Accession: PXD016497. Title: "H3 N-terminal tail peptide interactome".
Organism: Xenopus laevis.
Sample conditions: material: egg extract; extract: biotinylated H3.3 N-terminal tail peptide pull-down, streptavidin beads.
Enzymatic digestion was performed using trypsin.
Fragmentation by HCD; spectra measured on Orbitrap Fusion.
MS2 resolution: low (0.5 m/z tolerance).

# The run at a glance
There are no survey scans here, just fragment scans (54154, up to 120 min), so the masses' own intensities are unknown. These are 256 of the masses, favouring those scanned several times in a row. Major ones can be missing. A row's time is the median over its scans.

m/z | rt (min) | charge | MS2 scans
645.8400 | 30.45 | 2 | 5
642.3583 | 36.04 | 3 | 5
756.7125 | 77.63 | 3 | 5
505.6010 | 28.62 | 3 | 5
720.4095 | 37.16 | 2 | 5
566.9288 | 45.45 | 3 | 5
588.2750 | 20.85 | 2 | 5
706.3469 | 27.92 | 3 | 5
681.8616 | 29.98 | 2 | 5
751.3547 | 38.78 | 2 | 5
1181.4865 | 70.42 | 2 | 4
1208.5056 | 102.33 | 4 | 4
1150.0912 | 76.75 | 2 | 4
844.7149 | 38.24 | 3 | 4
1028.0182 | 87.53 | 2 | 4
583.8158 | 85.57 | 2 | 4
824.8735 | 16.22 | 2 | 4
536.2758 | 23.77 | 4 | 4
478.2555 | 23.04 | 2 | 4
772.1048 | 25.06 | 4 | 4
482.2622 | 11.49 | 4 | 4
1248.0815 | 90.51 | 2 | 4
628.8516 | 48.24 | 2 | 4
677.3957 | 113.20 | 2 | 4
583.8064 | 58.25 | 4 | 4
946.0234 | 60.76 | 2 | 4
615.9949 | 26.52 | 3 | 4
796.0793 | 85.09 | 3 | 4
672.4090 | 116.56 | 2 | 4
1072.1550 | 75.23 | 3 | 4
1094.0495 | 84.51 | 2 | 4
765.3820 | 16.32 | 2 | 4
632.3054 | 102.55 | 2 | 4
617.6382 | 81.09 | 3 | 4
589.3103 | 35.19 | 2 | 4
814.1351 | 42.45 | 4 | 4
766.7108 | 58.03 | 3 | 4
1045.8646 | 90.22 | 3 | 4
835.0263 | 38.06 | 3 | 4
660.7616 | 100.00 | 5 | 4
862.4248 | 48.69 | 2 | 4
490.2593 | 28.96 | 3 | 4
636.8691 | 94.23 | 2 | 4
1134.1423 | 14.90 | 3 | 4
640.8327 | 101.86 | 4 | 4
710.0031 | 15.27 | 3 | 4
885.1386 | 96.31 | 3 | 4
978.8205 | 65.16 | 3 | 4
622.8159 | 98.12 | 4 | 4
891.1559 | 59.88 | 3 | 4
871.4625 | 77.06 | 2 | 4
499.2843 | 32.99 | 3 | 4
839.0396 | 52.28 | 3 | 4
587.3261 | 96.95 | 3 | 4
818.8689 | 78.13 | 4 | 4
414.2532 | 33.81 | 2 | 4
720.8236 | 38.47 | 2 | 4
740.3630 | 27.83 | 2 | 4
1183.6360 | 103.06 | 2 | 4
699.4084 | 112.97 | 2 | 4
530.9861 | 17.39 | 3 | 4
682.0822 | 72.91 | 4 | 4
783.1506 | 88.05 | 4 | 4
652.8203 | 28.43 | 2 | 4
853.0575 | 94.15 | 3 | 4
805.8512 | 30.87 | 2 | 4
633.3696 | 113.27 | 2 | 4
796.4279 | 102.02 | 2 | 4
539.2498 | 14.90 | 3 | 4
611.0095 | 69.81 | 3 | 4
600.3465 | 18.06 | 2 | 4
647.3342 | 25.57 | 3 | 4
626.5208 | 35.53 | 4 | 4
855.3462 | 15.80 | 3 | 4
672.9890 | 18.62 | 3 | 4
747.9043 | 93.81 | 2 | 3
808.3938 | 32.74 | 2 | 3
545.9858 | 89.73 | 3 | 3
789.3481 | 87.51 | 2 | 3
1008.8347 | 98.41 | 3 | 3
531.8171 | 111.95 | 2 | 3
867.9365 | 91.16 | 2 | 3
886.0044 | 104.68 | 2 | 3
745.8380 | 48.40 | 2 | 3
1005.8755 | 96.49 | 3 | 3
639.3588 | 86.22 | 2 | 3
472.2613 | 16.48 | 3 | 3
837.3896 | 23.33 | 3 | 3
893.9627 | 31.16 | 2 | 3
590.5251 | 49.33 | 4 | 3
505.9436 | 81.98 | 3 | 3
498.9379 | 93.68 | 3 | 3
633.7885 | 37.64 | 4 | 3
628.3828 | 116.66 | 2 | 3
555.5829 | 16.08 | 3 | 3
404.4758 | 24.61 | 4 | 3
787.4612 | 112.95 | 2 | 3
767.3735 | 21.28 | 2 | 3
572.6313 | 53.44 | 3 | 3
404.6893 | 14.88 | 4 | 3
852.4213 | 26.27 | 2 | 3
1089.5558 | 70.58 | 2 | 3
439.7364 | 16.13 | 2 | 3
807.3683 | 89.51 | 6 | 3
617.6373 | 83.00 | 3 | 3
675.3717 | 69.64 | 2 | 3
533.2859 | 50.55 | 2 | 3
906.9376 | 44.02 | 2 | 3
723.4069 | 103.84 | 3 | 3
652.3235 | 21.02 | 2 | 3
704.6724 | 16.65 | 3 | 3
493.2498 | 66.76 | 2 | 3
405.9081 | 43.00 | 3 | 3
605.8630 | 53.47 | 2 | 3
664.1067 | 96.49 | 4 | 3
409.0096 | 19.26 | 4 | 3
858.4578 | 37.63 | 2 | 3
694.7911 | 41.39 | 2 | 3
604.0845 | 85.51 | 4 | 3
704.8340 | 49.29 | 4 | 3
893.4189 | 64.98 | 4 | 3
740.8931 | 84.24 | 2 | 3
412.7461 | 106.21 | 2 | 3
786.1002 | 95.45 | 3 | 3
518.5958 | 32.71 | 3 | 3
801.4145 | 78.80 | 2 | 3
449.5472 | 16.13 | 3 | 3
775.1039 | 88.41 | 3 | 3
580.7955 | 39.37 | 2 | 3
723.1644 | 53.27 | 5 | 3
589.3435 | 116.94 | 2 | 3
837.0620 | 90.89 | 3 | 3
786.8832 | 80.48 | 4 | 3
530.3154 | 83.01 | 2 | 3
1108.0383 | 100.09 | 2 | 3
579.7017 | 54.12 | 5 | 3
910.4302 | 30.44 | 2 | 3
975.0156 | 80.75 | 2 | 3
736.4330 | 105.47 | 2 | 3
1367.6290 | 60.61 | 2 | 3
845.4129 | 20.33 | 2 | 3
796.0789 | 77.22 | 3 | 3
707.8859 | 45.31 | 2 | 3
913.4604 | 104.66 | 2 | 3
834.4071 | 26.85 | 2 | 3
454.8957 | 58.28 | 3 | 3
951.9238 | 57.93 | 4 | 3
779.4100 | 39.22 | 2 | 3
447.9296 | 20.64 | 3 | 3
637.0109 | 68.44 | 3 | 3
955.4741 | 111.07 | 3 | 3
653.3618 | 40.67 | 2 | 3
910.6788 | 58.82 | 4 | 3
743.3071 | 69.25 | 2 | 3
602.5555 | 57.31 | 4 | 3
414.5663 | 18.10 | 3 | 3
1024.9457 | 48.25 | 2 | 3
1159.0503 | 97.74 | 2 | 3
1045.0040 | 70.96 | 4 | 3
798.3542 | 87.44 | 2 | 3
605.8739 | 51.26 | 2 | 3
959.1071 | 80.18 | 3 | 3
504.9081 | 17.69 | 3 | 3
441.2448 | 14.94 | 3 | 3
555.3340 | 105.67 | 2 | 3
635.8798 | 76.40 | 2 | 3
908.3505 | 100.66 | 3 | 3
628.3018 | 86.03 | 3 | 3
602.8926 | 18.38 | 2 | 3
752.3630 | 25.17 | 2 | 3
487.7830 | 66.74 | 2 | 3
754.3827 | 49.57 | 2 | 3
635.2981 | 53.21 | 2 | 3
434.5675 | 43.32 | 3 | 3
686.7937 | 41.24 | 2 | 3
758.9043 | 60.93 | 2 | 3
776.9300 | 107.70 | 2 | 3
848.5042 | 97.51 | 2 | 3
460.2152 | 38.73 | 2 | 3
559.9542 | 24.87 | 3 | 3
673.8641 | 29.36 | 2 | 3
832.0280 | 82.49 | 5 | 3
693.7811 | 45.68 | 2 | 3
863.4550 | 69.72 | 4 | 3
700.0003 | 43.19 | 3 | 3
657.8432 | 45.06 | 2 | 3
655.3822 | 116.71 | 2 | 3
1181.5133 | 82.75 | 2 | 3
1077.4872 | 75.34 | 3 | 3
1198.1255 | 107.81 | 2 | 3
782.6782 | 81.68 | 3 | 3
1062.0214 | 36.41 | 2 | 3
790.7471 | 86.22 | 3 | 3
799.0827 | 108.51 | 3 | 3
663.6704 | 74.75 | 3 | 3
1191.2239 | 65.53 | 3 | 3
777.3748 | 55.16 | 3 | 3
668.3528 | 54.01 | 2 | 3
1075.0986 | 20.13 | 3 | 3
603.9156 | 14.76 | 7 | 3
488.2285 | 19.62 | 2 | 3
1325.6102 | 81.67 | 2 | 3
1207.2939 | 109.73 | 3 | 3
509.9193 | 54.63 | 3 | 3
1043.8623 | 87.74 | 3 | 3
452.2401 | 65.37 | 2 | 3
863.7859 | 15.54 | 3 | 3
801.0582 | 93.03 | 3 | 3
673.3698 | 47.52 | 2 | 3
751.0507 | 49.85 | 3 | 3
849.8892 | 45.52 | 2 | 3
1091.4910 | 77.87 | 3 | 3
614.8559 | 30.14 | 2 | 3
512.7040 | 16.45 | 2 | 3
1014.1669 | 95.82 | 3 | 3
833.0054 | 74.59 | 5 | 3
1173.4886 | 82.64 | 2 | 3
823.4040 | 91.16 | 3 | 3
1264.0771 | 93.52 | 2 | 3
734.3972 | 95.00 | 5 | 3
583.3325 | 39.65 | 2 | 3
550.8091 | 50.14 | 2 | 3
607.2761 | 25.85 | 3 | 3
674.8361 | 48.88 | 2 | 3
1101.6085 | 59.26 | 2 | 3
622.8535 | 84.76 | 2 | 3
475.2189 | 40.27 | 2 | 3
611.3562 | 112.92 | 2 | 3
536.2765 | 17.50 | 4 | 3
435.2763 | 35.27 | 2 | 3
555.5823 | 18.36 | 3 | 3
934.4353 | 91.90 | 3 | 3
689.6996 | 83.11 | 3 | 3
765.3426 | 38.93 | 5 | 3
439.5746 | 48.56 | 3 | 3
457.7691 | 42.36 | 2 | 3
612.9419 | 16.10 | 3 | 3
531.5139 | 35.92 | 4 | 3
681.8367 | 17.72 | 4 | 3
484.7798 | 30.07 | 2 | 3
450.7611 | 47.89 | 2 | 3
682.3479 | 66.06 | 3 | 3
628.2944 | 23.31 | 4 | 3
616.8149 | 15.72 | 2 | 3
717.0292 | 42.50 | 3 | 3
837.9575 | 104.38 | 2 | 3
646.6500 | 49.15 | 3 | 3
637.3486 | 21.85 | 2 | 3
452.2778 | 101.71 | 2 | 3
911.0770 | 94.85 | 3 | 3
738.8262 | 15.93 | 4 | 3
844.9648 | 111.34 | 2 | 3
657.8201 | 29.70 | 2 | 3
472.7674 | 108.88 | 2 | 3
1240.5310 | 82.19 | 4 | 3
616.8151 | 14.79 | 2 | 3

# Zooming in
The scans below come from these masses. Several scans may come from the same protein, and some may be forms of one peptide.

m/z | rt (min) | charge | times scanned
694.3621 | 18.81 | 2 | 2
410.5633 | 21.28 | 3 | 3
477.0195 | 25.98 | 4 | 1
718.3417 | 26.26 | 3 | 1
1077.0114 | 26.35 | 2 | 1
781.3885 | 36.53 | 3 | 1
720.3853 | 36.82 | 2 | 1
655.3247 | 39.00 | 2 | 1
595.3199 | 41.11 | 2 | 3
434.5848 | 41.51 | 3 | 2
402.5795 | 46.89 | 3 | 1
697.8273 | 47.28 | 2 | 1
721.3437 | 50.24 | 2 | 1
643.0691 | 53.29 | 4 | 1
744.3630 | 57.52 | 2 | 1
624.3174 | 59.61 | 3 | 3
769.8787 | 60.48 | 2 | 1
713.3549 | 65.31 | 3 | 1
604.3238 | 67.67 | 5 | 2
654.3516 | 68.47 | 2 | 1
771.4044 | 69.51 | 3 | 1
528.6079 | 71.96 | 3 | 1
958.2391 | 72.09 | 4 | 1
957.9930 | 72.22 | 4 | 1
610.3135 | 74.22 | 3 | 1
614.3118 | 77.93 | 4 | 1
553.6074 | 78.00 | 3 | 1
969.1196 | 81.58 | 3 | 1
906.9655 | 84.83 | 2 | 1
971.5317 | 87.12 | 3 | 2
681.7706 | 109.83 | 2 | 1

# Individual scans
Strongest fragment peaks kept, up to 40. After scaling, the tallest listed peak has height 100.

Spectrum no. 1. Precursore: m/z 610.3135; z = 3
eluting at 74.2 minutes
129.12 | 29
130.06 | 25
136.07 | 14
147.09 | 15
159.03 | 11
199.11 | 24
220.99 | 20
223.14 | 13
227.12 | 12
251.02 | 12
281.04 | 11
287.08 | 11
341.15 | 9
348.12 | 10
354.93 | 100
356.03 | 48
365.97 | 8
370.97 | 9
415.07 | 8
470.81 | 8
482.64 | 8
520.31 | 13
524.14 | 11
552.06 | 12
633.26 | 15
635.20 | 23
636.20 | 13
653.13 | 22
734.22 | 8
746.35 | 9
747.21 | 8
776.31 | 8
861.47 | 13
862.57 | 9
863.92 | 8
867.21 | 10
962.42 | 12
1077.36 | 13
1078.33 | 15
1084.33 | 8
Top hit: HLDWTVDTDLLNKMK, 99%
Fragment ions:
| m/z | ion |
|---|---|
| 635.20 | b5-H2O+ |
| 653.13 | b5+ |
| 633.26 | y5+ |
| 147.09 | y1+ |
| 1077.36 | y9+ |
| 861.47 | y7+ |
| 520.31 | y4+ |
| 223.14 | a2+ |
| 636.20 | b5-H2O+ M+1 |
| 552.06 | b4+ |
| 251.02 | b2+ |
| 962.42 | y8+ |
| 524.14 | a4+ |
| 159.03 | immonium W |
| 867.21 | b7+ |
| 348.12 | b3-H2O+ |
| 746.35 | y6+ |
| 862.57 | y7+ M+1 |
| 734.22 | b6-H2O+ |
| 776.31 | b13++ |
| 365.97 | b3+ |

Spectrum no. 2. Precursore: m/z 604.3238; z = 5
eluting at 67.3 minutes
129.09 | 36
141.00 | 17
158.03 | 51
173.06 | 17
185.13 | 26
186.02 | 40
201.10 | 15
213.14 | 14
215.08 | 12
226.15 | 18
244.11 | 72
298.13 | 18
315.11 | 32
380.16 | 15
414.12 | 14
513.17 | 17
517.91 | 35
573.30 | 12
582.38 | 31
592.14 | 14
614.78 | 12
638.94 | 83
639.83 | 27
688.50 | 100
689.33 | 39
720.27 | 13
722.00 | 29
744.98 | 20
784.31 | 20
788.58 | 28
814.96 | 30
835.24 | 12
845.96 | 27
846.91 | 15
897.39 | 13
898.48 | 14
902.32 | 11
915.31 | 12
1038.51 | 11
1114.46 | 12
Top hit: NAESNAEVKGLDVDSLVIEHIQVNKAPK, 99%
Fragment ions:
| m/z | ion |
|---|---|
| 688.50 | y12++ |
| 638.94 | y11++ |
| 244.11 | y2+ |
| 158.03 | a2+ |
| 186.02 | b2+ |
| 129.09 | y1-H2O+ |
| 517.91 | y9++ |
| 315.11 | y3+ or b3+ |
| 582.38 | y10++ |
| 722.00 | b14++ |
| 788.58 | y14++ |
| 845.96 | y15++ |
| 744.98 | y13++ |
| 784.31 | y7+ |
| 226.15 | y2-H2O+ |
| 298.13 | y3-NH3+ or b3-NH3+ |
| 897.39 | y8+ |
| 614.78 | b12++ |
| 1038.51 | y19++ |

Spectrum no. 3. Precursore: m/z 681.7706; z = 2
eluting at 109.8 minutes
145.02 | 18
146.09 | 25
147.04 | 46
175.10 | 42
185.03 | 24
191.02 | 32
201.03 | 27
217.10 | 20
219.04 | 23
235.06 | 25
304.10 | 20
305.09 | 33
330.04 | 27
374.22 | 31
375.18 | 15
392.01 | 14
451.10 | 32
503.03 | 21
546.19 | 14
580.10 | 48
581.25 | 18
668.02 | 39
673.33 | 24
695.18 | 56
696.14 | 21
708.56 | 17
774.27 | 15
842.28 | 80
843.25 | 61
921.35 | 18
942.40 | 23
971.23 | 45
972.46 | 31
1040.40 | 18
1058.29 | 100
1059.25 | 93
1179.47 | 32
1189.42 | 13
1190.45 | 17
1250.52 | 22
Top hit: [Acetyl]-MMSEFDEFER, 99%
Fragment ions:
| m/z | ion |
|---|---|
| 1058.29 | y8+ |
| 842.28 | y6+ |
| 695.18 | y5+ |
| 580.10 | y4+ |
| 971.23 | y7+ |
| 175.10 | y1+ |
| 668.02 | b5+ |
| 305.09 | b2+ |
| 451.10 | y3+ |
| 696.14 | y5+ M+1 |
| 503.03 | b4-H2O+ |
| 304.10 | y2+ |
| 1040.40 | y8-H2O+ |
| 581.25 | y4+ M+1 |
| 392.01 | b3+ |
| 1189.42 | y9+ |

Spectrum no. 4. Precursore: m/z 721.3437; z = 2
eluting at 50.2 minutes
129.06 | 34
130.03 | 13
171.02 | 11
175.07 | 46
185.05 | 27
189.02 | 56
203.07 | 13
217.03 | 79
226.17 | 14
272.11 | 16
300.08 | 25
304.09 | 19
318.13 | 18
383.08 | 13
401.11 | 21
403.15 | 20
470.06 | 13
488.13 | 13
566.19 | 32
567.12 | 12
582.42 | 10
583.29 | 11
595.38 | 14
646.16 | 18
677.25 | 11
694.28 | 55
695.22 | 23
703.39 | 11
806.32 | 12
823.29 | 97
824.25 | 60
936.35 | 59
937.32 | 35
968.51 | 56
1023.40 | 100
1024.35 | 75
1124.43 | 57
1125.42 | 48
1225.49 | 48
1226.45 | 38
Top hit: SETTSLEQYVER, 99%
Fragment ions:
| m/z | ion |
|---|---|
| 1023.40 | y8+ |
| 823.29 | y6+ |
| 217.03 | b2+ |
| 1024.35 | y8+ M+1 |
| 824.25 | y6+ M+1 |
| 936.35 | y7+ |
| 1124.43 | y9+ |
| 189.02 | a2+ |
| 694.28 | y5+ |
| 1225.49 | y10+ |
| 1125.42 | y9+ M+1 |
| 175.07 | y1+ |
| 1226.45 | y10+ M+1 |
| 937.32 | y7+ M+1 |
| 566.19 | y4+ |
| 300.08 | b3-H2O+ |
| 695.22 | y5+ M+1 |
| 401.11 | b4-H2O+ |
| 403.15 | y3+ |
| 304.09 | y2+ |
| 318.13 | b3+ |
| 488.13 | b5-H2O+ |
| 567.12 | y4+ M+1 |
| 806.32 | y6-NH3+ |
| 677.25 | y5-NH3+ |

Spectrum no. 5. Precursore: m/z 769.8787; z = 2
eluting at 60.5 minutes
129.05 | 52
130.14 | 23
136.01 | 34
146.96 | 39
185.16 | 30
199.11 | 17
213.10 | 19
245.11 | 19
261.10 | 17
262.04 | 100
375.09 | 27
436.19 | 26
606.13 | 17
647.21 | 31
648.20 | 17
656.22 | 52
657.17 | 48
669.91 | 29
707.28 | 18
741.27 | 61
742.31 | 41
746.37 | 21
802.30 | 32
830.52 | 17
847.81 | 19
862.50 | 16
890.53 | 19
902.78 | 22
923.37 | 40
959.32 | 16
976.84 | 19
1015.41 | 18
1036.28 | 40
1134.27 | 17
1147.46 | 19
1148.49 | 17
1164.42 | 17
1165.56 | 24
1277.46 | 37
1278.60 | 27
Top hit: NM[Oxidation]LQITDTGIGMTK, 99%
Fragment ions:
| m/z | ion |
|---|---|
| 262.04 | b2+ |
| 129.05 | y1-H2O+ |
| 1036.28 | y10+ |
| 923.37 | y9+ |
| 146.96 | y1+ |
| 1277.46 | y12+ |
| 375.09 | b3+ |
| 1278.60 | y12+ M+1 |
| 436.19 | y4+ |
| 245.11 | b2-NH3+ |
| 1147.46 | y11-NH3+ |
| 707.28 | y7+ |
| 1164.42 | y11+ |
| 606.13 | y6+ |
| 1148.49 | y11-NH3+ M+1 |

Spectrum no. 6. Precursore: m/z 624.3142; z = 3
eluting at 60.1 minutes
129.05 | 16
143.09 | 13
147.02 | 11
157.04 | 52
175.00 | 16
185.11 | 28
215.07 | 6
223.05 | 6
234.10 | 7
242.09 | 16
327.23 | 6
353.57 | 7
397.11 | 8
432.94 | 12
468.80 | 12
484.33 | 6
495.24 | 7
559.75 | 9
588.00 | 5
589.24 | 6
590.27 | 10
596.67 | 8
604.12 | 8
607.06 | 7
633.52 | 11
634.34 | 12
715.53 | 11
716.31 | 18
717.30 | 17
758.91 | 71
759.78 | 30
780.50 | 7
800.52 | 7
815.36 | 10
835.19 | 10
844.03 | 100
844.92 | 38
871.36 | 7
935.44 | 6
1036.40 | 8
Top hit: AIGISYSQDTEDRIFR, 99%
Fragment ions:
| m/z | ion |
|---|---|
| 844.03 | y14++ |
| 758.91 | y12++ |
| 157.04 | a2+ or y1-H2O+ |
| 185.11 | b2+ |
| 242.09 | b3+ |
| 175.00 | y1+ |
| 633.52 | y10++ |
| 715.53 | y11++ |
| 590.27 | y9++ |
| 815.36 | y13++ |
| 1036.40 | b10+ |
| 353.57 | y5++ |
| 935.44 | b9+ |
| 327.23 | a4+ |

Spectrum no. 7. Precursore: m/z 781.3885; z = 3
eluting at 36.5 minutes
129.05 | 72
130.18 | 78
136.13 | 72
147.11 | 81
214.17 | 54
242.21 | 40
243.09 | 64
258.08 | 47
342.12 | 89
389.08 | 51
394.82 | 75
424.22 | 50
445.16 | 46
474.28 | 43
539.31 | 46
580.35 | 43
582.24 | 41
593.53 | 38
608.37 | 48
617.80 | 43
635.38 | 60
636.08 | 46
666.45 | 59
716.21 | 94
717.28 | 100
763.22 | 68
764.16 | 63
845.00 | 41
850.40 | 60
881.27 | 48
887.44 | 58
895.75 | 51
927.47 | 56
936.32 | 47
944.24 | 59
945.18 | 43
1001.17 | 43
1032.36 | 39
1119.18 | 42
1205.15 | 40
Top hit: VNQIQAVNSNDQSGTGFHGLQK, 90%
Fragment ions:
| m/z | ion |
|---|---|
| 342.12 | b3+ |
| 147.11 | y1+ |
| 129.05 | y1-H2O+ |
| 887.44 | y8+ |
| 214.17 | b2+ |
| 881.27 | b17++ |
| 445.16 | y4+ |
| 1001.17 | y19++ |
| 580.35 | y11++ |
| 582.24 | y5+ |
| 845.00 | y16++ |

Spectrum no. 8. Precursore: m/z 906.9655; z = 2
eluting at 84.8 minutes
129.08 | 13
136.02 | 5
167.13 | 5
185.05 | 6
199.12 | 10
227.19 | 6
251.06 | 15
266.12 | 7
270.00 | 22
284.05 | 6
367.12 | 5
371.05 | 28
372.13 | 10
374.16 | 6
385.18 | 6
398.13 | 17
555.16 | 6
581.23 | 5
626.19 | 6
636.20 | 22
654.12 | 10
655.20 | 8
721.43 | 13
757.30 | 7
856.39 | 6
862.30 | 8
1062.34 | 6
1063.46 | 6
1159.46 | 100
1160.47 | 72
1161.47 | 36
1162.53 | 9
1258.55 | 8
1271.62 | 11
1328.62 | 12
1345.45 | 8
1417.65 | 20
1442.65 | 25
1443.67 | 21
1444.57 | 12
Top hit: TPGDPSVPSLNLQNAFR, 99%
Fragment ions:
| m/z | ion |
|---|---|
| 1159.46 | y10+ |
| 1160.47 | y10+ M+1 |
| 371.05 | b4+ |
| 1442.65 | y13+ |
| 636.20 | b7-H2O+ |
| 1443.67 | y13+ M+1 |
| 1328.62 | y12-NH3+ |
| 199.12 | b2+ |
| 654.12 | b7+ |
| 1258.55 | y11+ |
| 862.30 | y7+ |
| 1345.45 | y12+ |
| 555.16 | b6+ |
| 626.19 | a7+ |
| 856.39 | y16++ |
| 1062.34 | y9+ |

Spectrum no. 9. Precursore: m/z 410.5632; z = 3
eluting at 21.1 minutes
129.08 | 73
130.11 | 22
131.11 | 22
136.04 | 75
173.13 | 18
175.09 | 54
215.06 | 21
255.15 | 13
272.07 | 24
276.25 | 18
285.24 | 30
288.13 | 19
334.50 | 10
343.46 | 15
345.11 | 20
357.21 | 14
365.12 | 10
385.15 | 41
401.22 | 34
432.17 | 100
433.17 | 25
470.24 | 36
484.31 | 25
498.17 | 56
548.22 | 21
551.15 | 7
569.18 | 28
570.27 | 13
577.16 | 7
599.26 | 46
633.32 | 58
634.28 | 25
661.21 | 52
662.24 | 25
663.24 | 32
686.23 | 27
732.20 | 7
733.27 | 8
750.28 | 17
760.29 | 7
Top hit: RDLLYHSLGR, 99%
Fragment ions:
| m/z | ion |
|---|---|
| 432.17 | y4+ |
| 136.04 | immonium Y |
| 129.08 | a1+ |
| 498.17 | b4+ |
| 175.09 | y1+ |
| 661.21 | b5+ |
| 385.15 | b3+ |
| 285.24 | y5++ |
| 569.18 | y5+ |
| 433.17 | y4+ M+1 |
| 662.24 | b5+ M+1 |
| 272.07 | b2+ |
| 215.06 | y2-NH3+ |
| 345.11 | y3+ |
| 173.13 | y3++ |
| 276.25 | y5-H2O++ |
| 357.21 | a3+ |
| 570.27 | y5+ M+1 |
| 551.15 | y5-H2O+ |
| 732.20 | y6+ |

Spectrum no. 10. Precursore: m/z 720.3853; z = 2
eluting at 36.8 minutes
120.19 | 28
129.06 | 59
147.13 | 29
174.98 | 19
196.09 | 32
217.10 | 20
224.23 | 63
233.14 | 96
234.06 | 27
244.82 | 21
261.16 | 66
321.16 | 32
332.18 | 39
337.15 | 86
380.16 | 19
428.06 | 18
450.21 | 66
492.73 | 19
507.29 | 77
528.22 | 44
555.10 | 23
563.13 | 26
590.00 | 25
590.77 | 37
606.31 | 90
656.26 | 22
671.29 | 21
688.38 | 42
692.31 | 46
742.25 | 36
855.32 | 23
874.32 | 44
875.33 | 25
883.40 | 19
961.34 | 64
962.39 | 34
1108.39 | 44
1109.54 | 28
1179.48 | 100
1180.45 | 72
Top hit: FIAFSGEGQSLRK, 99%
Fragment ions:
| m/z | ion |
|---|---|
| 1179.48 | y11+ |
| 233.14 | a2+ |
| 1180.45 | y11+ M+1 |
| 261.16 | b2+ |
| 961.34 | y9+ |
| 129.06 | y1-H2O+ |
| 1108.39 | y10+ |
| 874.32 | y8+ |
| 688.38 | y6+ |
| 332.18 | b3+ |
| 590.77 | y11++ |
| 962.39 | y9+ M+1 |
| 147.13 | y1+ |
| 1109.54 | y10+ M+1 |
| 875.33 | y8+ M+1 |
| 555.10 | y10++ |
| 671.29 | y6-NH3+ |

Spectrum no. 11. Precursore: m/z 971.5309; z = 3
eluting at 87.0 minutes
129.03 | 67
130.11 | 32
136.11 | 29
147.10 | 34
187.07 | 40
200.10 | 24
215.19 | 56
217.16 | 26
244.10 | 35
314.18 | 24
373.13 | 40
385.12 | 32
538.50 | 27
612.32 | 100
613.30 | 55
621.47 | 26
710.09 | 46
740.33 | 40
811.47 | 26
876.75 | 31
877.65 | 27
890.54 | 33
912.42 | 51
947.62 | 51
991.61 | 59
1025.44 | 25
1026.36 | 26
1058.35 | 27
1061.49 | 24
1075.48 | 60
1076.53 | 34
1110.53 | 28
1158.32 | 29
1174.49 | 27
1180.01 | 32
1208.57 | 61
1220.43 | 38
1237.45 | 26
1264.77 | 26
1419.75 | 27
Top hit: TLVAIGTHDLDTISGPFVYTAKPPASIK, 99%
Fragment ions:
| m/z | ion |
|---|---|
| 612.32 | y6+ |
| 129.03 | y1-H2O+ |
| 1208.57 | y23++ |
| 1075.48 | y10+ |
| 912.42 | y9+ |
| 710.09 | y13++ or b14-H2O++ |
| 740.33 | y7+ |
| 187.07 | a2+ |
| 147.10 | y1+ |
| 1076.53 | y10+ M+1 |
| 385.12 | b4+ |
| 1180.01 | y22++ |
| 136.11 | immonium Y |
| 538.50 | y10++ |
| 1174.49 | y11+ |
| 1237.45 | b12+ |
| 1264.77 | y24++ |
| 811.47 | y8+ |
| 314.18 | b3+ |

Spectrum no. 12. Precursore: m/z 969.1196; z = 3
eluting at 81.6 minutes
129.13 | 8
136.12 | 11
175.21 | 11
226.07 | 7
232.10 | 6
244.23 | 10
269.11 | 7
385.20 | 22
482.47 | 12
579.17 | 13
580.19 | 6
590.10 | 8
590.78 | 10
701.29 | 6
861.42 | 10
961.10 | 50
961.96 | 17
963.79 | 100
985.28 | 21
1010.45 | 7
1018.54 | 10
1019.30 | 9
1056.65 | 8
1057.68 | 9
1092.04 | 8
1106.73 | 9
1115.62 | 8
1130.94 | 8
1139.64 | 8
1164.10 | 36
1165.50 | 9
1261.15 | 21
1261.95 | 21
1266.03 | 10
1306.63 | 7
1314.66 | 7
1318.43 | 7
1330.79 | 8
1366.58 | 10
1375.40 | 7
Top hit: RLDNELEDAEQNLGESEIRDAMMAR, 99%
Fragment ions:
| m/z | ion |
|---|---|
| 961.10 | y17++ |
| 1164.10 | b20++ |
| 385.20 | b3+ |
| 985.28 | b8+ |
| 1261.15 | y22++ |
| 579.17 | y5+ |
| 482.47 | y8++ |
| 175.21 | y1+ |
| 1018.54 | y18++ |
| 590.78 | y10++ |
| 1106.73 | b19++ |
| 129.13 | a1+ |
| 1139.64 | y20++ |
| 1056.65 | b9+ |
| 1330.79 | b23++ |
| 1375.40 | y24++ |
| 1318.43 | y23++ |
| 580.19 | y5+ M+1 |

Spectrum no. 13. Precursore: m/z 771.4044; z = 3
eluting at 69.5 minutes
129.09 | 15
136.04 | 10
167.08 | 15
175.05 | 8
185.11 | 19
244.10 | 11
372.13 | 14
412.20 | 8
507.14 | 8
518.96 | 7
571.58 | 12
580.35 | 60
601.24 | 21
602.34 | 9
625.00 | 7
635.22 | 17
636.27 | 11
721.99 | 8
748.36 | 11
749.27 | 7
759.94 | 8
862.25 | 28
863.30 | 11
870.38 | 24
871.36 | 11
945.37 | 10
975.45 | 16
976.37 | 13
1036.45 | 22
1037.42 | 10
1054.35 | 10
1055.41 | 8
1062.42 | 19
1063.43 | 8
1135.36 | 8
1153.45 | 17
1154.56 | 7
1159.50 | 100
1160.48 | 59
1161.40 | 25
Against scan 8, this peptide measures about 499.27 Da heavier. The peaks in common include that scan's y7+, y9+ and y10+. Shifted by that mass: that scan's b4+ to 870.38 (b9+ here), b6+ to 1054.35 (b11+ here), b7+ to 1153.45 (b12+ here).
Top hit: ASNVKTPGDPSVPSLNLQNAFR, 99%
Fragment ions:
| m/z | ion |
|---|---|
| 1159.50 | y10+ |
| 580.35 | y10++ |
| 1160.48 | y10+ M+1 |
| 862.25 | y7+ |
| 870.38 | b9+ |
| 1036.45 | b11-H2O+ |
| 601.24 | b6+ |
| 1062.42 | y9+ |
| 1153.45 | b12+ |
| 635.22 | y5+ |
| 975.45 | y8+ |
| 372.13 | b4+ |
| 863.30 | y7+ M+1 |
| 748.36 | y6+ |
| 871.36 | b9+ M+1 |
| 1054.35 | b11+ |
| 1037.42 | b11-H2O+ M+1 |
| 602.34 | b6+ M+1 |
| 1063.43 | y9+ M+1 |
| 175.05 | y1+ |
| 1135.36 | b12-H2O+ |
| 721.99 | y13++ |
| 507.14 | y4+ |
| 1055.41 | b11+ M+1 |
| 1154.56 | b12+ M+1 |
| 749.27 | y6+ M+1 |

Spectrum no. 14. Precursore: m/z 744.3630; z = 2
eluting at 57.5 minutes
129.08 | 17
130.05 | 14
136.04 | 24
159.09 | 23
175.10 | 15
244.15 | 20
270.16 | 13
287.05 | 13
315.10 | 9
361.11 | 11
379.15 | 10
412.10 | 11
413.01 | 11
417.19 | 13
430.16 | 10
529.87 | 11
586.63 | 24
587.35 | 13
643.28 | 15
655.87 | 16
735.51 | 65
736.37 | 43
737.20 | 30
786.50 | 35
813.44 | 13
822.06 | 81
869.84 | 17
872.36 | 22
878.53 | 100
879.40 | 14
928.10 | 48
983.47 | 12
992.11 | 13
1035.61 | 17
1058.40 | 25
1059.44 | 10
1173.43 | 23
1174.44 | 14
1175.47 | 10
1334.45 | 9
Top hit: QWDWTQGRWPK, 99%
Fragment ions:
| m/z | ion |
|---|---|
| 735.51 | parent-H2O++ |
| 1058.40 | y8+ or b8+ |
| 1173.43 | y9+ |
| 159.09 | immonium W |
| 872.36 | y7+ |
| 244.15 | y2+ |
| 129.08 | y1-H2O+ |
| 643.28 | y5+ |
| 1174.44 | y9+ M+1 |
| 287.05 | a2+ |
| 587.35 | y9++ |
| 412.10 | b3-H2O+ or y3-H2O+ |
| 529.87 | y8++ or b8++ |
| 430.16 | y3+ or b3+ |
| 315.10 | b2+ |

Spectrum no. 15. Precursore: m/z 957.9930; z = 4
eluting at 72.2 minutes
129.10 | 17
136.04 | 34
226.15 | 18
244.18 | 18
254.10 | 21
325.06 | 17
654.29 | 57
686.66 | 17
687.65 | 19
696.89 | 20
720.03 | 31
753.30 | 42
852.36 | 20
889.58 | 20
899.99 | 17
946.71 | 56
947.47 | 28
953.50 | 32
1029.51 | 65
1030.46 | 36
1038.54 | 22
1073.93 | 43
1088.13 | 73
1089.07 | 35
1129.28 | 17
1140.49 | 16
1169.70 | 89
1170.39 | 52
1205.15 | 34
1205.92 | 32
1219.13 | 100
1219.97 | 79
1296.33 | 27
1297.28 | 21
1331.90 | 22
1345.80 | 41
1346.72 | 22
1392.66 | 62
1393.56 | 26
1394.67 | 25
Top hit: IRRPHDYQPLPGMSENPSVYVPGVVSTVVPDSAHK, 90%
Fragment ions:
| m/z | ion |
|---|---|
| 1219.13 | b21++ |
| 1169.70 | b20++ |
| 1088.13 | b19++ |
| 1029.51 | b18-H2O++ |
| 1392.66 | y14+ |
| 654.29 | y6+ |
| 946.71 | b16++ |
| 753.30 | y7+ |
| 1345.80 | b24++ |
| 136.04 | immonium Y |
| 953.50 | y9+ |
| 1296.33 | b23++ |
| 1393.56 | y14+ M+1 |
| 1038.54 | b18++ or a8+ |
| 696.89 | y14++ |
| 889.58 | b15++ or y26+++ |
| 852.36 | y8+ |
| 687.65 | b11++ |
| 129.10 | y1-H2O+ |
| 1129.28 | y32-H2O+++ |

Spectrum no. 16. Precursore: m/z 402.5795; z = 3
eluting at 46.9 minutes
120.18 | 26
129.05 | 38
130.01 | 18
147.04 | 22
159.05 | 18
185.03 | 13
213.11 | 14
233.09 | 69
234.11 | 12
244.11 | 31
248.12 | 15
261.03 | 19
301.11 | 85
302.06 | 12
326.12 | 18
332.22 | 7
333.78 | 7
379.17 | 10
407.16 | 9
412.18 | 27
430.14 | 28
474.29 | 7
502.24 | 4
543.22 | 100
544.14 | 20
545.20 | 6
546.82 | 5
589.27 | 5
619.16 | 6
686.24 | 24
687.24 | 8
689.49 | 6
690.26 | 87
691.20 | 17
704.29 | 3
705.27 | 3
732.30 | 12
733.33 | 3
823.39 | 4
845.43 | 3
Top hit: LGVLHPDIITK, 90%
Fragment ions:
| m/z | ion |
|---|---|
| 129.05 | y1-H2O+ |
| 412.18 | y7++ |
| 686.24 | y6+ |
| 147.04 | y1+ |
| 261.03 | b5++ |
| 248.12 | y2+ |
| 732.30 | b7+ |
| 687.24 | y6+ M+1 |
| 474.29 | y4+ |
| 546.82 | y10++ |
| 589.27 | y5+ |
| 502.24 | b5-H2O+ |
| 823.39 | y7+ |
| 845.43 | b8+ |
| 733.33 | b7+ M+1 |

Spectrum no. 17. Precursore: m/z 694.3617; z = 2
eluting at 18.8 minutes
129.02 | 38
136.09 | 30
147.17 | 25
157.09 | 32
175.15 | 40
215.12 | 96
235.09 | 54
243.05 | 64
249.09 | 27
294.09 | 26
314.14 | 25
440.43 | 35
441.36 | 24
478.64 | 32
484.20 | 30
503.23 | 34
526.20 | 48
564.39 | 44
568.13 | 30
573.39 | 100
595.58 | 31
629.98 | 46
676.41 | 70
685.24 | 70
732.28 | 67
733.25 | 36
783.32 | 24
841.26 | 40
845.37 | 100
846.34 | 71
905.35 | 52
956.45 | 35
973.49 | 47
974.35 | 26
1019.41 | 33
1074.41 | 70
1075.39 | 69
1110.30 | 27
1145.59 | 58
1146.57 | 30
Top hit: ELATQLNDEAKR, 99%
Fragment ions:
| m/z | ion |
|---|---|
| 845.37 | y7+ |
| 573.39 | y10++ |
| 215.12 | a2+ |
| 1074.41 | y9+ |
| 685.24 | parent-H2O++ |
| 732.28 | y6+ |
| 243.05 | b2+ |
| 1145.59 | y10+ |
| 526.20 | b5-NH3+ |
| 973.49 | y8+ |
| 629.98 | y11++ |
| 175.15 | y1+ |
| 733.25 | y6+ M+1 |
| 503.23 | y4+ |
| 157.09 | y1-H2O+ |
| 1146.57 | y10+ M+1 |
| 974.35 | y8+ M+1 |
| 314.14 | b3+ |

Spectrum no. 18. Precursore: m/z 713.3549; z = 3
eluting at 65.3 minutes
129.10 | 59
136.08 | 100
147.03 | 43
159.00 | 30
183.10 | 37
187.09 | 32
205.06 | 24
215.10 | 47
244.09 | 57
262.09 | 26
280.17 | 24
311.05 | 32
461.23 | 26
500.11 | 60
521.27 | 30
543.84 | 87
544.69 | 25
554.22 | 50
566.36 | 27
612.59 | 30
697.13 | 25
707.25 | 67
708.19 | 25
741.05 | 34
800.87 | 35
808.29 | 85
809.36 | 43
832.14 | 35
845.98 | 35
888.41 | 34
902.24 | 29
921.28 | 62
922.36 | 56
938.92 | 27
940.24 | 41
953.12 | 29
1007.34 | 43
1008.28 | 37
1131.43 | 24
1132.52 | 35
Top hit: EAQEKEYEPLLTWMKDK, 90%
Fragment ions:
| m/z | ion |
|---|---|
| 136.08 | immonium Y |
| 543.84 | b9-H2O++ |
| 808.29 | y6+ |
| 707.25 | y5+ |
| 921.28 | y7+ |
| 129.10 | y1-H2O+ |
| 1007.34 | b8+ |
| 147.03 | y1+ |
| 311.05 | b3-H2O+ |
| 521.27 | y4+ |
| 159.00 | immonium W |
| 938.92 | b15++ |
| 566.36 | y9++ |
| 461.23 | y7++ |
| 262.09 | y2+ |
| 697.13 | b6-H2O+ |
| 708.19 | y5+ M+1 |
| 1131.43 | y9+ |

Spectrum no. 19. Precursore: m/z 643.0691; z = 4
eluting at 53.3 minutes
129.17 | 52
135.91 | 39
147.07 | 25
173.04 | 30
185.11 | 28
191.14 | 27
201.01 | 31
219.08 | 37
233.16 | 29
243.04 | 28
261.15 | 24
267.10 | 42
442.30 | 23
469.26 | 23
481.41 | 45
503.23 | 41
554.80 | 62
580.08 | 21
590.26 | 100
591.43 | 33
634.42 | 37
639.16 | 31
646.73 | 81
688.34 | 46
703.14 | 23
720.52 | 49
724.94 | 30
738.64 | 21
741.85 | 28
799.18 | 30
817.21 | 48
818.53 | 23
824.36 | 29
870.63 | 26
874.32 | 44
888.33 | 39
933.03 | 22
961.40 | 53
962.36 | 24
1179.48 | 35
Compared with scan 10, the neutral mass is about 1129.49 Da heavier. Recurring here: that scan's y1+, y6+, y8+, y9+, y10++ and y11+.
Top hit: KVEEDDTANQFIAFSGEGQSLRK, 99%
Fragment ions:
| m/z | ion |
|---|---|
| 590.26 | y11++ |
| 646.73 | y12++ |
| 554.80 | y10++ |
| 961.40 | y9+ |
| 720.52 | y13++ |
| 817.21 | b7+ |
| 688.34 | y6+ |
| 481.41 | y9++ |
| 874.32 | y8+ |
| 503.23 | y4+ |
| 888.33 | b8+ |
| 1179.48 | y11+ |
| 639.16 | b11++ |
| 799.18 | b7-H2O+ |
| 147.07 | y1+ |
| 962.36 | y9+ M+1 |
| 738.64 | y20+++ |

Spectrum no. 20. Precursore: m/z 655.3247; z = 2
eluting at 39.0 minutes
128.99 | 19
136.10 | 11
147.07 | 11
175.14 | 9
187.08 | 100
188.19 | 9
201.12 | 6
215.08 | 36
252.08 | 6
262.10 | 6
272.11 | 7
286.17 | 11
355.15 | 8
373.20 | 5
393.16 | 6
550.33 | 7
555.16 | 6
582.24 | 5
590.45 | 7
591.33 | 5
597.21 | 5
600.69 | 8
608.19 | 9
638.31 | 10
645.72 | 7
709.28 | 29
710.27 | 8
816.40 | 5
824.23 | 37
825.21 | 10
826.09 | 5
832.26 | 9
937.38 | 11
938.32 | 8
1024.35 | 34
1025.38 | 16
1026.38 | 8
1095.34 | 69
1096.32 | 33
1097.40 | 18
Top hit: TIASLDTSQMSR, 99%
Fragment ions:
| m/z | ion |
|---|---|
| 187.08 | a2+ |
| 1095.34 | y10+ |
| 824.23 | y7+ |
| 215.08 | b2+ |
| 1024.35 | y9+ |
| 1096.32 | y10+ M+1 |
| 709.28 | y6+ |
| 1025.38 | y9+ M+1 |
| 937.38 | y8+ |
| 286.17 | b3+ |
| 825.21 | y7+ M+1 |
| 175.14 | y1+ |
| 608.19 | y5+ |
| 938.32 | y8+ M+1 |
| 710.27 | y6+ M+1 |
| 262.10 | y2+ |
| 393.16 | y3+ |
| 373.20 | b4+ |

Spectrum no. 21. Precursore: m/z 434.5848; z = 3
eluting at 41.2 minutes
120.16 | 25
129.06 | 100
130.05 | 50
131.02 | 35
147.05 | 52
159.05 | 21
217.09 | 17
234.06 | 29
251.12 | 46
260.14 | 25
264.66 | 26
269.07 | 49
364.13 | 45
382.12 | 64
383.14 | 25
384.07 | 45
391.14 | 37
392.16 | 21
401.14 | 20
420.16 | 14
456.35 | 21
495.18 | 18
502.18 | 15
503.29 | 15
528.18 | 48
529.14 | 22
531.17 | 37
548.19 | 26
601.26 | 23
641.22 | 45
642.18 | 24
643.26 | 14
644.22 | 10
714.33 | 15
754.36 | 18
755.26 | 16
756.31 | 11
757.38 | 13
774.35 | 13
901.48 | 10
Top hit: KSANFLLHMLK, 99%
Fragment ions:
| m/z | ion |
|---|---|
| 129.06 | y1-H2O+ |
| 147.05 | y1+ |
| 269.07 | b3-H2O+ |
| 528.18 | y4+ |
| 641.22 | y5+ |
| 384.07 | b4-NH3+ |
| 391.14 | y3+ |
| 264.66 | y4++ |
| 548.19 | b5+ |
| 260.14 | y2+ |
| 642.18 | y5+ M+1 |
| 529.14 | y4+ M+1 |
| 456.35 | b8++ |
| 401.14 | b4+ |
| 754.36 | y6+ |
| 774.35 | b7+ |
| 757.38 | b7-NH3+ |
| 901.48 | y7+ |

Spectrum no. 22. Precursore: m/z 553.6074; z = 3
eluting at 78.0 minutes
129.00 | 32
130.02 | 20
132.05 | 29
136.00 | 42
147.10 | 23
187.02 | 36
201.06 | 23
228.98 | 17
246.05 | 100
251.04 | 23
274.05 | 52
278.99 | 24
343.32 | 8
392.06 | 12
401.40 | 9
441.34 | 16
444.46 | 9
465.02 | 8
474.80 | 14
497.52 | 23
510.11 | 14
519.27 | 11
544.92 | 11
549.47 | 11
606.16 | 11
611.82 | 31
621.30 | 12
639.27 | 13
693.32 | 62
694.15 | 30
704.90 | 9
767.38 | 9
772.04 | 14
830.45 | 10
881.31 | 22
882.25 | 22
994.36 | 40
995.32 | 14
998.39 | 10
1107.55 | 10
Top hit: SWYDILNKESFEK, 99%
Fragment ions:
| m/z | ion |
|---|---|
| 246.05 | a2+ |
| 693.32 | y11++ |
| 274.05 | b2+ |
| 136.00 | immonium Y |
| 994.36 | y8+ |
| 129.00 | y1-H2O+ |
| 611.82 | y10++ |
| 147.10 | y1+ |
| 497.52 | y8++ |
| 881.31 | y7+ |
| 441.34 | y7++ |
| 510.11 | y4+ |
| 995.32 | y8+ M+1 |
| 639.27 | y5+ |
| 621.30 | y5-H2O+ |
| 1107.55 | y9+ |
| 767.38 | y6+ |

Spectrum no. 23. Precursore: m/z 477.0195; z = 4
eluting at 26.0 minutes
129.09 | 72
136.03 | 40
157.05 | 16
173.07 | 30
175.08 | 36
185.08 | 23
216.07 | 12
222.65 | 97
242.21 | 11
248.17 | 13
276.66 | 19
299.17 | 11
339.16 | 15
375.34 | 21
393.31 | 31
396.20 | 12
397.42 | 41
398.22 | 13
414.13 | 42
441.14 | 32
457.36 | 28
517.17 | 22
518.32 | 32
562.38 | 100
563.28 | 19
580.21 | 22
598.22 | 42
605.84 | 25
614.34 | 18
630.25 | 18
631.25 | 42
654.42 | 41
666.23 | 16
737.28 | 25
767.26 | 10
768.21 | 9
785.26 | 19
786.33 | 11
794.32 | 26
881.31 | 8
Top hit: KGIDPSPSPLKPEDIRR, 99%
Fragment ions:
| m/z | ion |
|---|---|
| 562.38 | y9++ |
| 222.65 | y3++ |
| 598.22 | b6+ |
| 414.13 | b4+ |
| 654.42 | y11++ |
| 175.08 | y1+ |
| 393.31 | y6++ |
| 457.36 | y7++ |
| 605.84 | y10++ |
| 737.28 | y13-H2O++ |
| 580.21 | b6-H2O+ |
| 375.34 | y9+++ |
| 785.26 | y6+ |
| 157.05 | y1-H2O+ |
| 396.20 | b4-H2O+ |
| 786.33 | y6+ M+1 |
| 299.17 | b3+ |
| 767.26 | y6-H2O+ |

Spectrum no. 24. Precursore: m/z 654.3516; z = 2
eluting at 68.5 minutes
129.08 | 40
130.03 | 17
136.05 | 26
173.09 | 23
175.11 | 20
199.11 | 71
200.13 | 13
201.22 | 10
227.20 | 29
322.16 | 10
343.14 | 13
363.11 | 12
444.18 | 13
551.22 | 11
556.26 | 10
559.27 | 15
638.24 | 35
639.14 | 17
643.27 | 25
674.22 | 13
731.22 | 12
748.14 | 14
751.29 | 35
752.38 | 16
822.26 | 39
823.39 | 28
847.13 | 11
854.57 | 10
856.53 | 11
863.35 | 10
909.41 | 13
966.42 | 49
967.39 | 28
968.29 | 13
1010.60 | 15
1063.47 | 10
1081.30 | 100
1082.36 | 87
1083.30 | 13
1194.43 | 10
Top hit: LLDGSALSQTFR, 99%
Fragment ions:
| m/z | ion |
|---|---|
| 1081.30 | y10+ |
| 1082.36 | y10+ M+1 |
| 199.11 | a2+ |
| 966.42 | y9+ |
| 822.26 | y7+ |
| 751.29 | y6+ |
| 638.24 | y5+ |
| 227.20 | b2+ |
| 967.39 | y9+ M+1 |
| 175.11 | y1+ |
| 639.14 | y5+ M+1 |
| 752.38 | y6+ M+1 |
| 909.41 | y8+ |
| 551.22 | y4+ |
| 1063.47 | y10-H2O+ |
| 322.16 | y2+ |
| 1194.43 | y11+ |

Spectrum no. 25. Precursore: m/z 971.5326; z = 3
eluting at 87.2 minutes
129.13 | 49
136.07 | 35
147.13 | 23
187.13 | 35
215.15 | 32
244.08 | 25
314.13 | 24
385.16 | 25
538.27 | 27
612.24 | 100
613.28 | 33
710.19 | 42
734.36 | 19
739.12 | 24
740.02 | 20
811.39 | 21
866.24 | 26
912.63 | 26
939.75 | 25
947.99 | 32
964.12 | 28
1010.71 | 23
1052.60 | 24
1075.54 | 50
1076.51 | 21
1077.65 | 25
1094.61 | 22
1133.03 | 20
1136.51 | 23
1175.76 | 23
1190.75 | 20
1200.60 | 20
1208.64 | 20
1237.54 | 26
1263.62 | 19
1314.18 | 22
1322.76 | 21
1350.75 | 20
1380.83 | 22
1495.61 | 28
Same precursor as scan 11 and at about the same time. Shared peaks include scan 11's b3+, b4+, b12+, y1+, y6+, y8+, y9+ and y10+.
Top hit: TLVAIGTHDLDTISGPFVYTAKPPASIK, 90%
Fragment ions:
| m/z | ion |
|---|---|
| 612.24 | y6+ |
| 1075.54 | y10+ |
| 129.13 | y1-H2O+ |
| 710.19 | y13++ or b14-H2O++ |
| 136.07 | immonium Y |
| 187.13 | a2+ |
| 613.28 | y6+ M+1 |
| 215.15 | b2+ |
| 538.27 | y10++ or b6-NH3+ |
| 912.63 | y9+ |
| 1237.54 | b12+ |
| 385.16 | b4+ |
| 314.13 | b3+ |
| 147.13 | y1+ |
| 1136.51 | b11+ |
| 811.39 | y8+ |
| 1076.51 | y10+ M+1 |
| 1322.76 | a13+ |
| 1350.75 | b13+ |
| 1190.75 | b23-H2O++ |

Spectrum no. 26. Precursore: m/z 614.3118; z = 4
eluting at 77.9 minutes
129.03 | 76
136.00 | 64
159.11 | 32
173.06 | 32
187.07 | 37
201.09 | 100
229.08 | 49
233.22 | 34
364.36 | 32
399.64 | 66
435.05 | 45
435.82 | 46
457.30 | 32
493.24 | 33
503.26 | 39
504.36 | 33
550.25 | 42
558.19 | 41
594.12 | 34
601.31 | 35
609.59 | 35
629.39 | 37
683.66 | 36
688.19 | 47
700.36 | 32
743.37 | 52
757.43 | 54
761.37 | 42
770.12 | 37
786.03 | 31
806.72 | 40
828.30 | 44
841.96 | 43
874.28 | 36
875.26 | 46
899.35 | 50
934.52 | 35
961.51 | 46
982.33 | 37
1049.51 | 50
Relative to scan 10, this peptide measures about 1014.46 Da heavier. Recurring here: scan 10's y6+, y8+ and y9+.
Top hit: VEEDDALSRFIAFSGEGQSLRK, 90%
Fragment ions:
| m/z | ion |
|---|---|
| 201.09 | a2+ |
| 129.03 | y1-H2O+ |
| 1049.51 | y19++ |
| 229.08 | b2+ |
| 688.19 | y6+ |
| 961.51 | y9+ |
| 841.96 | y15++ |
| 503.26 | y4+ |
| 874.28 | y8+ |
| 786.03 | y21+++ |

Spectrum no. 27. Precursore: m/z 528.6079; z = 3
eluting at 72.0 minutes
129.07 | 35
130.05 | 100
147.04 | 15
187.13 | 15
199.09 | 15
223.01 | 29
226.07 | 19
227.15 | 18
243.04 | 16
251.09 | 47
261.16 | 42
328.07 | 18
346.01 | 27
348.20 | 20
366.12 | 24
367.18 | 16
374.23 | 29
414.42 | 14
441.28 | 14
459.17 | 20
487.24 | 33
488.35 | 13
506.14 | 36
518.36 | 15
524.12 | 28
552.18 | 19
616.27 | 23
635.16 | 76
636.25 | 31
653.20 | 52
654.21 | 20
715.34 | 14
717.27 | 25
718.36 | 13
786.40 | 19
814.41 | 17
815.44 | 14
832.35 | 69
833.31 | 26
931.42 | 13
Top hit: HLDWTVDTELLNK, 99%
Fragment ions:
| m/z | ion |
|---|---|
| 130.05 | y1-NH3+ |
| 635.16 | b5-H2O+ |
| 832.35 | y7+ |
| 653.20 | b5+ |
| 251.09 | b2+ |
| 261.16 | y2+ |
| 129.07 | y1-H2O+ |
| 487.24 | y4+ |
| 636.25 | b5-H2O+ M+1 |
| 374.23 | y3+ |
| 223.01 | a2+ |
| 833.31 | y7+ M+1 |
| 717.27 | y6+ |
| 366.12 | b3+ |
| 616.27 | y5+ |
| 654.21 | b5+ M+1 |
| 552.18 | b4+ |
| 243.04 | y2-H2O+ |
| 147.04 | y1+ |
| 931.42 | y8+ |
| 718.36 | y6+ M+1 |
| 488.35 | y4+ M+1 |

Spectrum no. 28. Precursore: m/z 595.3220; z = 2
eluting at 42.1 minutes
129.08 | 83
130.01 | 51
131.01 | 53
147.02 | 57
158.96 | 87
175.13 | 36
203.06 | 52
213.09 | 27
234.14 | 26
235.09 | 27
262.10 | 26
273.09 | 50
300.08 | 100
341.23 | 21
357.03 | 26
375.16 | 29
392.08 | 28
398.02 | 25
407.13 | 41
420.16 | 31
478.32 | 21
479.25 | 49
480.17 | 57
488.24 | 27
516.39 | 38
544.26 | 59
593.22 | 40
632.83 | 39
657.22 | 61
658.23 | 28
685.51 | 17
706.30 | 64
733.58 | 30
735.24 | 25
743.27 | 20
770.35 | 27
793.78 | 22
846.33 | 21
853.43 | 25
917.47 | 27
Top hit: SANFLLHM[Oxidation]LK, 99%
Fragment ions:
| m/z | ion |
|---|---|
| 158.96 | b2+ |
| 129.08 | y1-H2O+ |
| 657.22 | y5+ |
| 544.26 | y4+ |
| 147.02 | y1+ |
| 131.01 | a2+ |
| 273.09 | b3+ |
| 407.13 | y3+ |
| 516.39 | y8++ |
| 420.16 | b4+ |
| 658.23 | y5+ M+1 |
| 392.08 | a4+ |
| 770.35 | y6+ |
| 917.47 | y7+ |

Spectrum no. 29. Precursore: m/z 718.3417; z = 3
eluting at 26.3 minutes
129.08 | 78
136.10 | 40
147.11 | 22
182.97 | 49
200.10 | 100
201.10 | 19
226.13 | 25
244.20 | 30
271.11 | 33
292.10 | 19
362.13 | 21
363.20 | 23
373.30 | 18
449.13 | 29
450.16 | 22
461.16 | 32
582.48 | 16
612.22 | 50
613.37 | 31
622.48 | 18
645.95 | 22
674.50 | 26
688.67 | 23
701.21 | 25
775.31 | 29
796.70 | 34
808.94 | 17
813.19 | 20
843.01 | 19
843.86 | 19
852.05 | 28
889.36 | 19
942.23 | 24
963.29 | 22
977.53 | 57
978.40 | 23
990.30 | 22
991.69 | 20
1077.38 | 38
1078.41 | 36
Top hit: AQAYQTGKDISTNYYSSQK, 99%
Fragment ions:
| m/z | ion |
|---|---|
| 200.10 | b2+ |
| 129.08 | y1-H2O+ |
| 977.53 | y17++ |
| 612.22 | y5+ |
| 182.97 | b2-NH3+ |
| 136.10 | immonium Y |
| 1077.38 | y9+ |
| 796.70 | y14++ |
| 271.11 | b3+ |
| 775.31 | y6+ |
| 449.13 | y4+ |
| 942.23 | y16++ |
| 990.30 | y8+ |
| 963.29 | b9+ |
| 147.11 | y1+ |
| 362.13 | y3+ |
| 889.36 | y7+ |
| 582.48 | b11++ |

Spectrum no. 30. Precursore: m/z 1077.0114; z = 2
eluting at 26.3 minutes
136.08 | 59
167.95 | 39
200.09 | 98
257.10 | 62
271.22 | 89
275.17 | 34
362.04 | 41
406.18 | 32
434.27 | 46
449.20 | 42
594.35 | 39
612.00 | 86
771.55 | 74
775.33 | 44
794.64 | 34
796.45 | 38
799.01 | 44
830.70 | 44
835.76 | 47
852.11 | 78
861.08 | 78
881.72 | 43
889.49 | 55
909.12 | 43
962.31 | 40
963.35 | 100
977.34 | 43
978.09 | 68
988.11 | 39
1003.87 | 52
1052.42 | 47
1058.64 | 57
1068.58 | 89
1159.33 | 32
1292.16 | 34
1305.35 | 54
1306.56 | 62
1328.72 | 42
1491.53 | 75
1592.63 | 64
Same neutral mass as scan 29, in a different charge state and at about the same time. The peaks in common include that scan's b3+, b9+, y3+, y4+, y6+, y7+, y14++ and y17++.
Top hit: AQAYQTGKDISTNYYSSQK, 99%
Fragment ions:
| m/z | ion |
|---|---|
| 963.35 | b9+ |
| 200.09 | b2+ |
| 271.22 | b3+ |
| 771.55 | b14++ |
| 257.10 | y2-H2O+ |
| 136.08 | immonium Y |
| 889.49 | y7+ |
| 1305.35 | y11+ |
| 434.27 | b4+ |
| 775.33 | y6+ |
| 977.34 | y17++ |
| 449.20 | y4+ |
| 362.04 | y3+ |
| 796.45 | y14++ |
| 275.17 | y2+ |

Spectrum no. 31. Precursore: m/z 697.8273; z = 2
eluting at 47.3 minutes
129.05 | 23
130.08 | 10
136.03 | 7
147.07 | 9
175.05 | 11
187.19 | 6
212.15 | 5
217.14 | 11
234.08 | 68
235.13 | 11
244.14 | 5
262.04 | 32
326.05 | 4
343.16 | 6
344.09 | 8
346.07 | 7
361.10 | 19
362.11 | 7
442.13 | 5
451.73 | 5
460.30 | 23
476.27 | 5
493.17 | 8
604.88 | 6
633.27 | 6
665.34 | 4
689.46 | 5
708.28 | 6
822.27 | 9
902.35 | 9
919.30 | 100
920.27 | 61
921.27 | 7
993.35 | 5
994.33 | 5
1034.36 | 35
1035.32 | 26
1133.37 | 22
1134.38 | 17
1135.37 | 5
Top hit: NFVDPNNTFGNR, 99%
Fragment ions:
| m/z | ion |
|---|---|
| 919.30 | y8+ |
| 234.08 | a2+ |
| 920.27 | y8+ M+1 |
| 1034.36 | y9+ |
| 262.04 | b2+ |
| 1035.32 | y9+ M+1 |
| 460.30 | y8++ |
| 1133.37 | y10+ |
| 361.10 | b3+ |
| 1134.38 | y10+ M+1 |
| 175.05 | y1+ |
| 902.35 | b8+ |
| 822.27 | y7+ |
| 344.09 | b3-NH3+ |
| 493.17 | y4+ |
| 346.07 | y3+ |
| 362.11 | b3+ M+1 |
| 343.16 | b3-H2O+ |
| 708.28 | y6+ |
| 244.14 | b2-H2O+ |

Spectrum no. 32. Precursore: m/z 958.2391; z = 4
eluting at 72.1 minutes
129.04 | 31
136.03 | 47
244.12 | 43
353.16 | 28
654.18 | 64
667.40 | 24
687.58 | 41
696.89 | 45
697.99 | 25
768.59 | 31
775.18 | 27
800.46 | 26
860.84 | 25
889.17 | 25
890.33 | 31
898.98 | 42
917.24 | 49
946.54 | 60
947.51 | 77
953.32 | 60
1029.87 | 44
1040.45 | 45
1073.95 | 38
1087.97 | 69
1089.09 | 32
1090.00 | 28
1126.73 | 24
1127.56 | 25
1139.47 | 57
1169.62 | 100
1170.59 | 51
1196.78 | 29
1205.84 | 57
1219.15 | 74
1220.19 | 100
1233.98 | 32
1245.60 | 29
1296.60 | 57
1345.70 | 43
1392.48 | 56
Top hit: IRRPHDYQPLPGMSENPSVYVPGVVSTVVPDSAHK selected as M+1, 80%
Fragment ions:
| m/z | ion |
|---|---|
| 1169.62 | b20++ |
| 1219.15 | b21++ |
| 1087.97 | b19++ |
| 654.18 | y6+ |
| 946.54 | b16++ |
| 953.32 | y9+ |
| 1296.60 | b23++ |
| 1139.47 | y11+ |
| 1392.48 | y14+ |
| 136.03 | immonium Y |
| 1040.45 | y10+ |
| 696.89 | y14++ |
| 1345.70 | b24++ |
| 687.58 | b11++ |
| 129.04 | y1-H2O+ |
| 775.18 | b6+ |
| 800.46 | y23+++ |

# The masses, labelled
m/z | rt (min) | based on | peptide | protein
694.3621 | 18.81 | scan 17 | ELATQLNDEAKR | supt16h
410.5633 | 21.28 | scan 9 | RDLLYHSLGR | farsb.L
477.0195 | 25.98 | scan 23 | KGIDPSPSPLKPEDIRR | ufd1.L
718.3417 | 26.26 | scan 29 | AQAYQTGKDISTNYYSSQK | hsp90b1.S
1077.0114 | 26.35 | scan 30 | AQAYQTGKDISTNYYSSQK | hsp90b1.S
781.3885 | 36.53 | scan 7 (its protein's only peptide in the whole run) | VNQIQAVNSNDQSGTGFHGLQK | Intersectin-2 isoform X1 (A0A8J1KUL6) (rests on one peptide)
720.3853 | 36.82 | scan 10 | FIAFSGEGQSLRK | ufd1.L
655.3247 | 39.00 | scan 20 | TIASLDTSQMSR | agps.L
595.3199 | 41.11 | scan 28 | SANFLLHM[Oxidation]LK | rpl17.L
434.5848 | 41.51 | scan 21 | KSANFLLHMLK | rpl17.L
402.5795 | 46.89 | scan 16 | LGVLHPDIITK | farsb.L
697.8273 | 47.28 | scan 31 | NFVDPNNTFGNR | agps.L
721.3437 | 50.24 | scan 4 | SETTSLEQYVER | hsp90b1.S
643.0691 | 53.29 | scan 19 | KVEEDDTANQFIAFSGEGQSLRK | ufd1.L
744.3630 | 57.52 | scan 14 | QWDWTQGRWPK | rpl17.L
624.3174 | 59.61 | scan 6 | AIGISYSQDTEDRIFR | agps.L
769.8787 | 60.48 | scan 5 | NM[Oxidation]LQITDTGIGMTK | hsp90b1.S
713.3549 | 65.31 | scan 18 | EAQEKEYEPLLTWMKDK | hsp90b1.S
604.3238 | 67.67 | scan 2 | NAESNAEVKGLDVDSLVIEHIQVNKAPK | rpl17.L
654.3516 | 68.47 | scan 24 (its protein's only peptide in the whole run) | LLDGSALSQTFR | ubxn1-a (or a close relative) (rests on one peptide)
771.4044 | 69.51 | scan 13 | ASNVKTPGDPSVPSLNLQNAFR | supt16h
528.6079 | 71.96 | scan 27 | HLDWTVDTELLNK | a variant or close relative of psmd6.L
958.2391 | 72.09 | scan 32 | IRRPHDYQPLPGMSENPSVYVPGVVSTVVPDSAHK selected as M+1 (uncertain) | u2af2.S, if the peptide is right
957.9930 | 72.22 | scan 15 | IRRPHDYQPLPGMSENPSVYVPGVVSTVVPDSAHK | u2af2.S
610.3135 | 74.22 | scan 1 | HLDWTVDTDLLNKMK | psmd6.L
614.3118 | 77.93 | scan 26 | VEEDDALSRFIAFSGEGQSLRK | a variant or close relative of ufd1.L
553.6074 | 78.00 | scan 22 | SWYDILNKESFEK | supt16h
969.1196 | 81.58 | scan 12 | RLDNELEDAEQNLGESEIRDAMMAR | psmd6.L
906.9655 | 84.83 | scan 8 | TPGDPSVPSLNLQNAFR | supt16h
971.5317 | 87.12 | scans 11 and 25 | TLVAIGTHDLDTISGPFVYTAKPPASIK | farsb.L
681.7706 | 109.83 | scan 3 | [Acetyl]-MMSEFDEFER | u2af2.S

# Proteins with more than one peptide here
- Scans 1, 12 and 27: 3 peptides of 26S proteasome non-ATPase regulatory subunit 6 (psmd6.L, Q7ZYE1) or of its close relatives.
- Scans 2, 14, 21 and 28: 4 peptides of Large ribosomal subunit protein uL22 (rpl17.L, Q7ZY53). These scans cover residues 78-127 of its 187 residues.
- Scans 3 and 15: 2 peptides of Splicing factor U2AF subunit (u2af2.S, A0A1L8FGS2). These scans cover residues 1-10 and 212-246 of its 466 residues. Scan 32 may belong here too.
- Scans 4, 5, 18, 29 and 30: 4 peptides of Endoplasmin (hsp90b1.S, Q6PAE3). These scans cover residues 143-156, 518-529, 608-624 and 663-681 of its 805 residues.
- Scans 6, 20 and 31: 3 peptides of Alkylglycerone-phosphate synthase (agps.L, Q6DFB5). These scans cover residues 139-154, 223-234 and 613-624 of its 627 residues.
- Scans 8, 13, 17 and 22: 4 peptides of FACT complex subunit SPT16 (supt16h, Q9W603). These scans cover residues 150-162, 482-493 and 604-625 of its 1035 residues.
- Scans 9, 11, 16 and 25: 3 peptides of Phenylalanine--tRNA ligase beta subunit (farsb.L, Q7T0M8). These scans cover residues 8-17, 156-183 and 560-570 of its 588 residues.
- Scans 10, 19, 23 and 26: 4 peptides of Ubiquitin recognition factor in ER-associated degradation protein 1 (ufd1.L, Q6INJ6) or of its close relatives.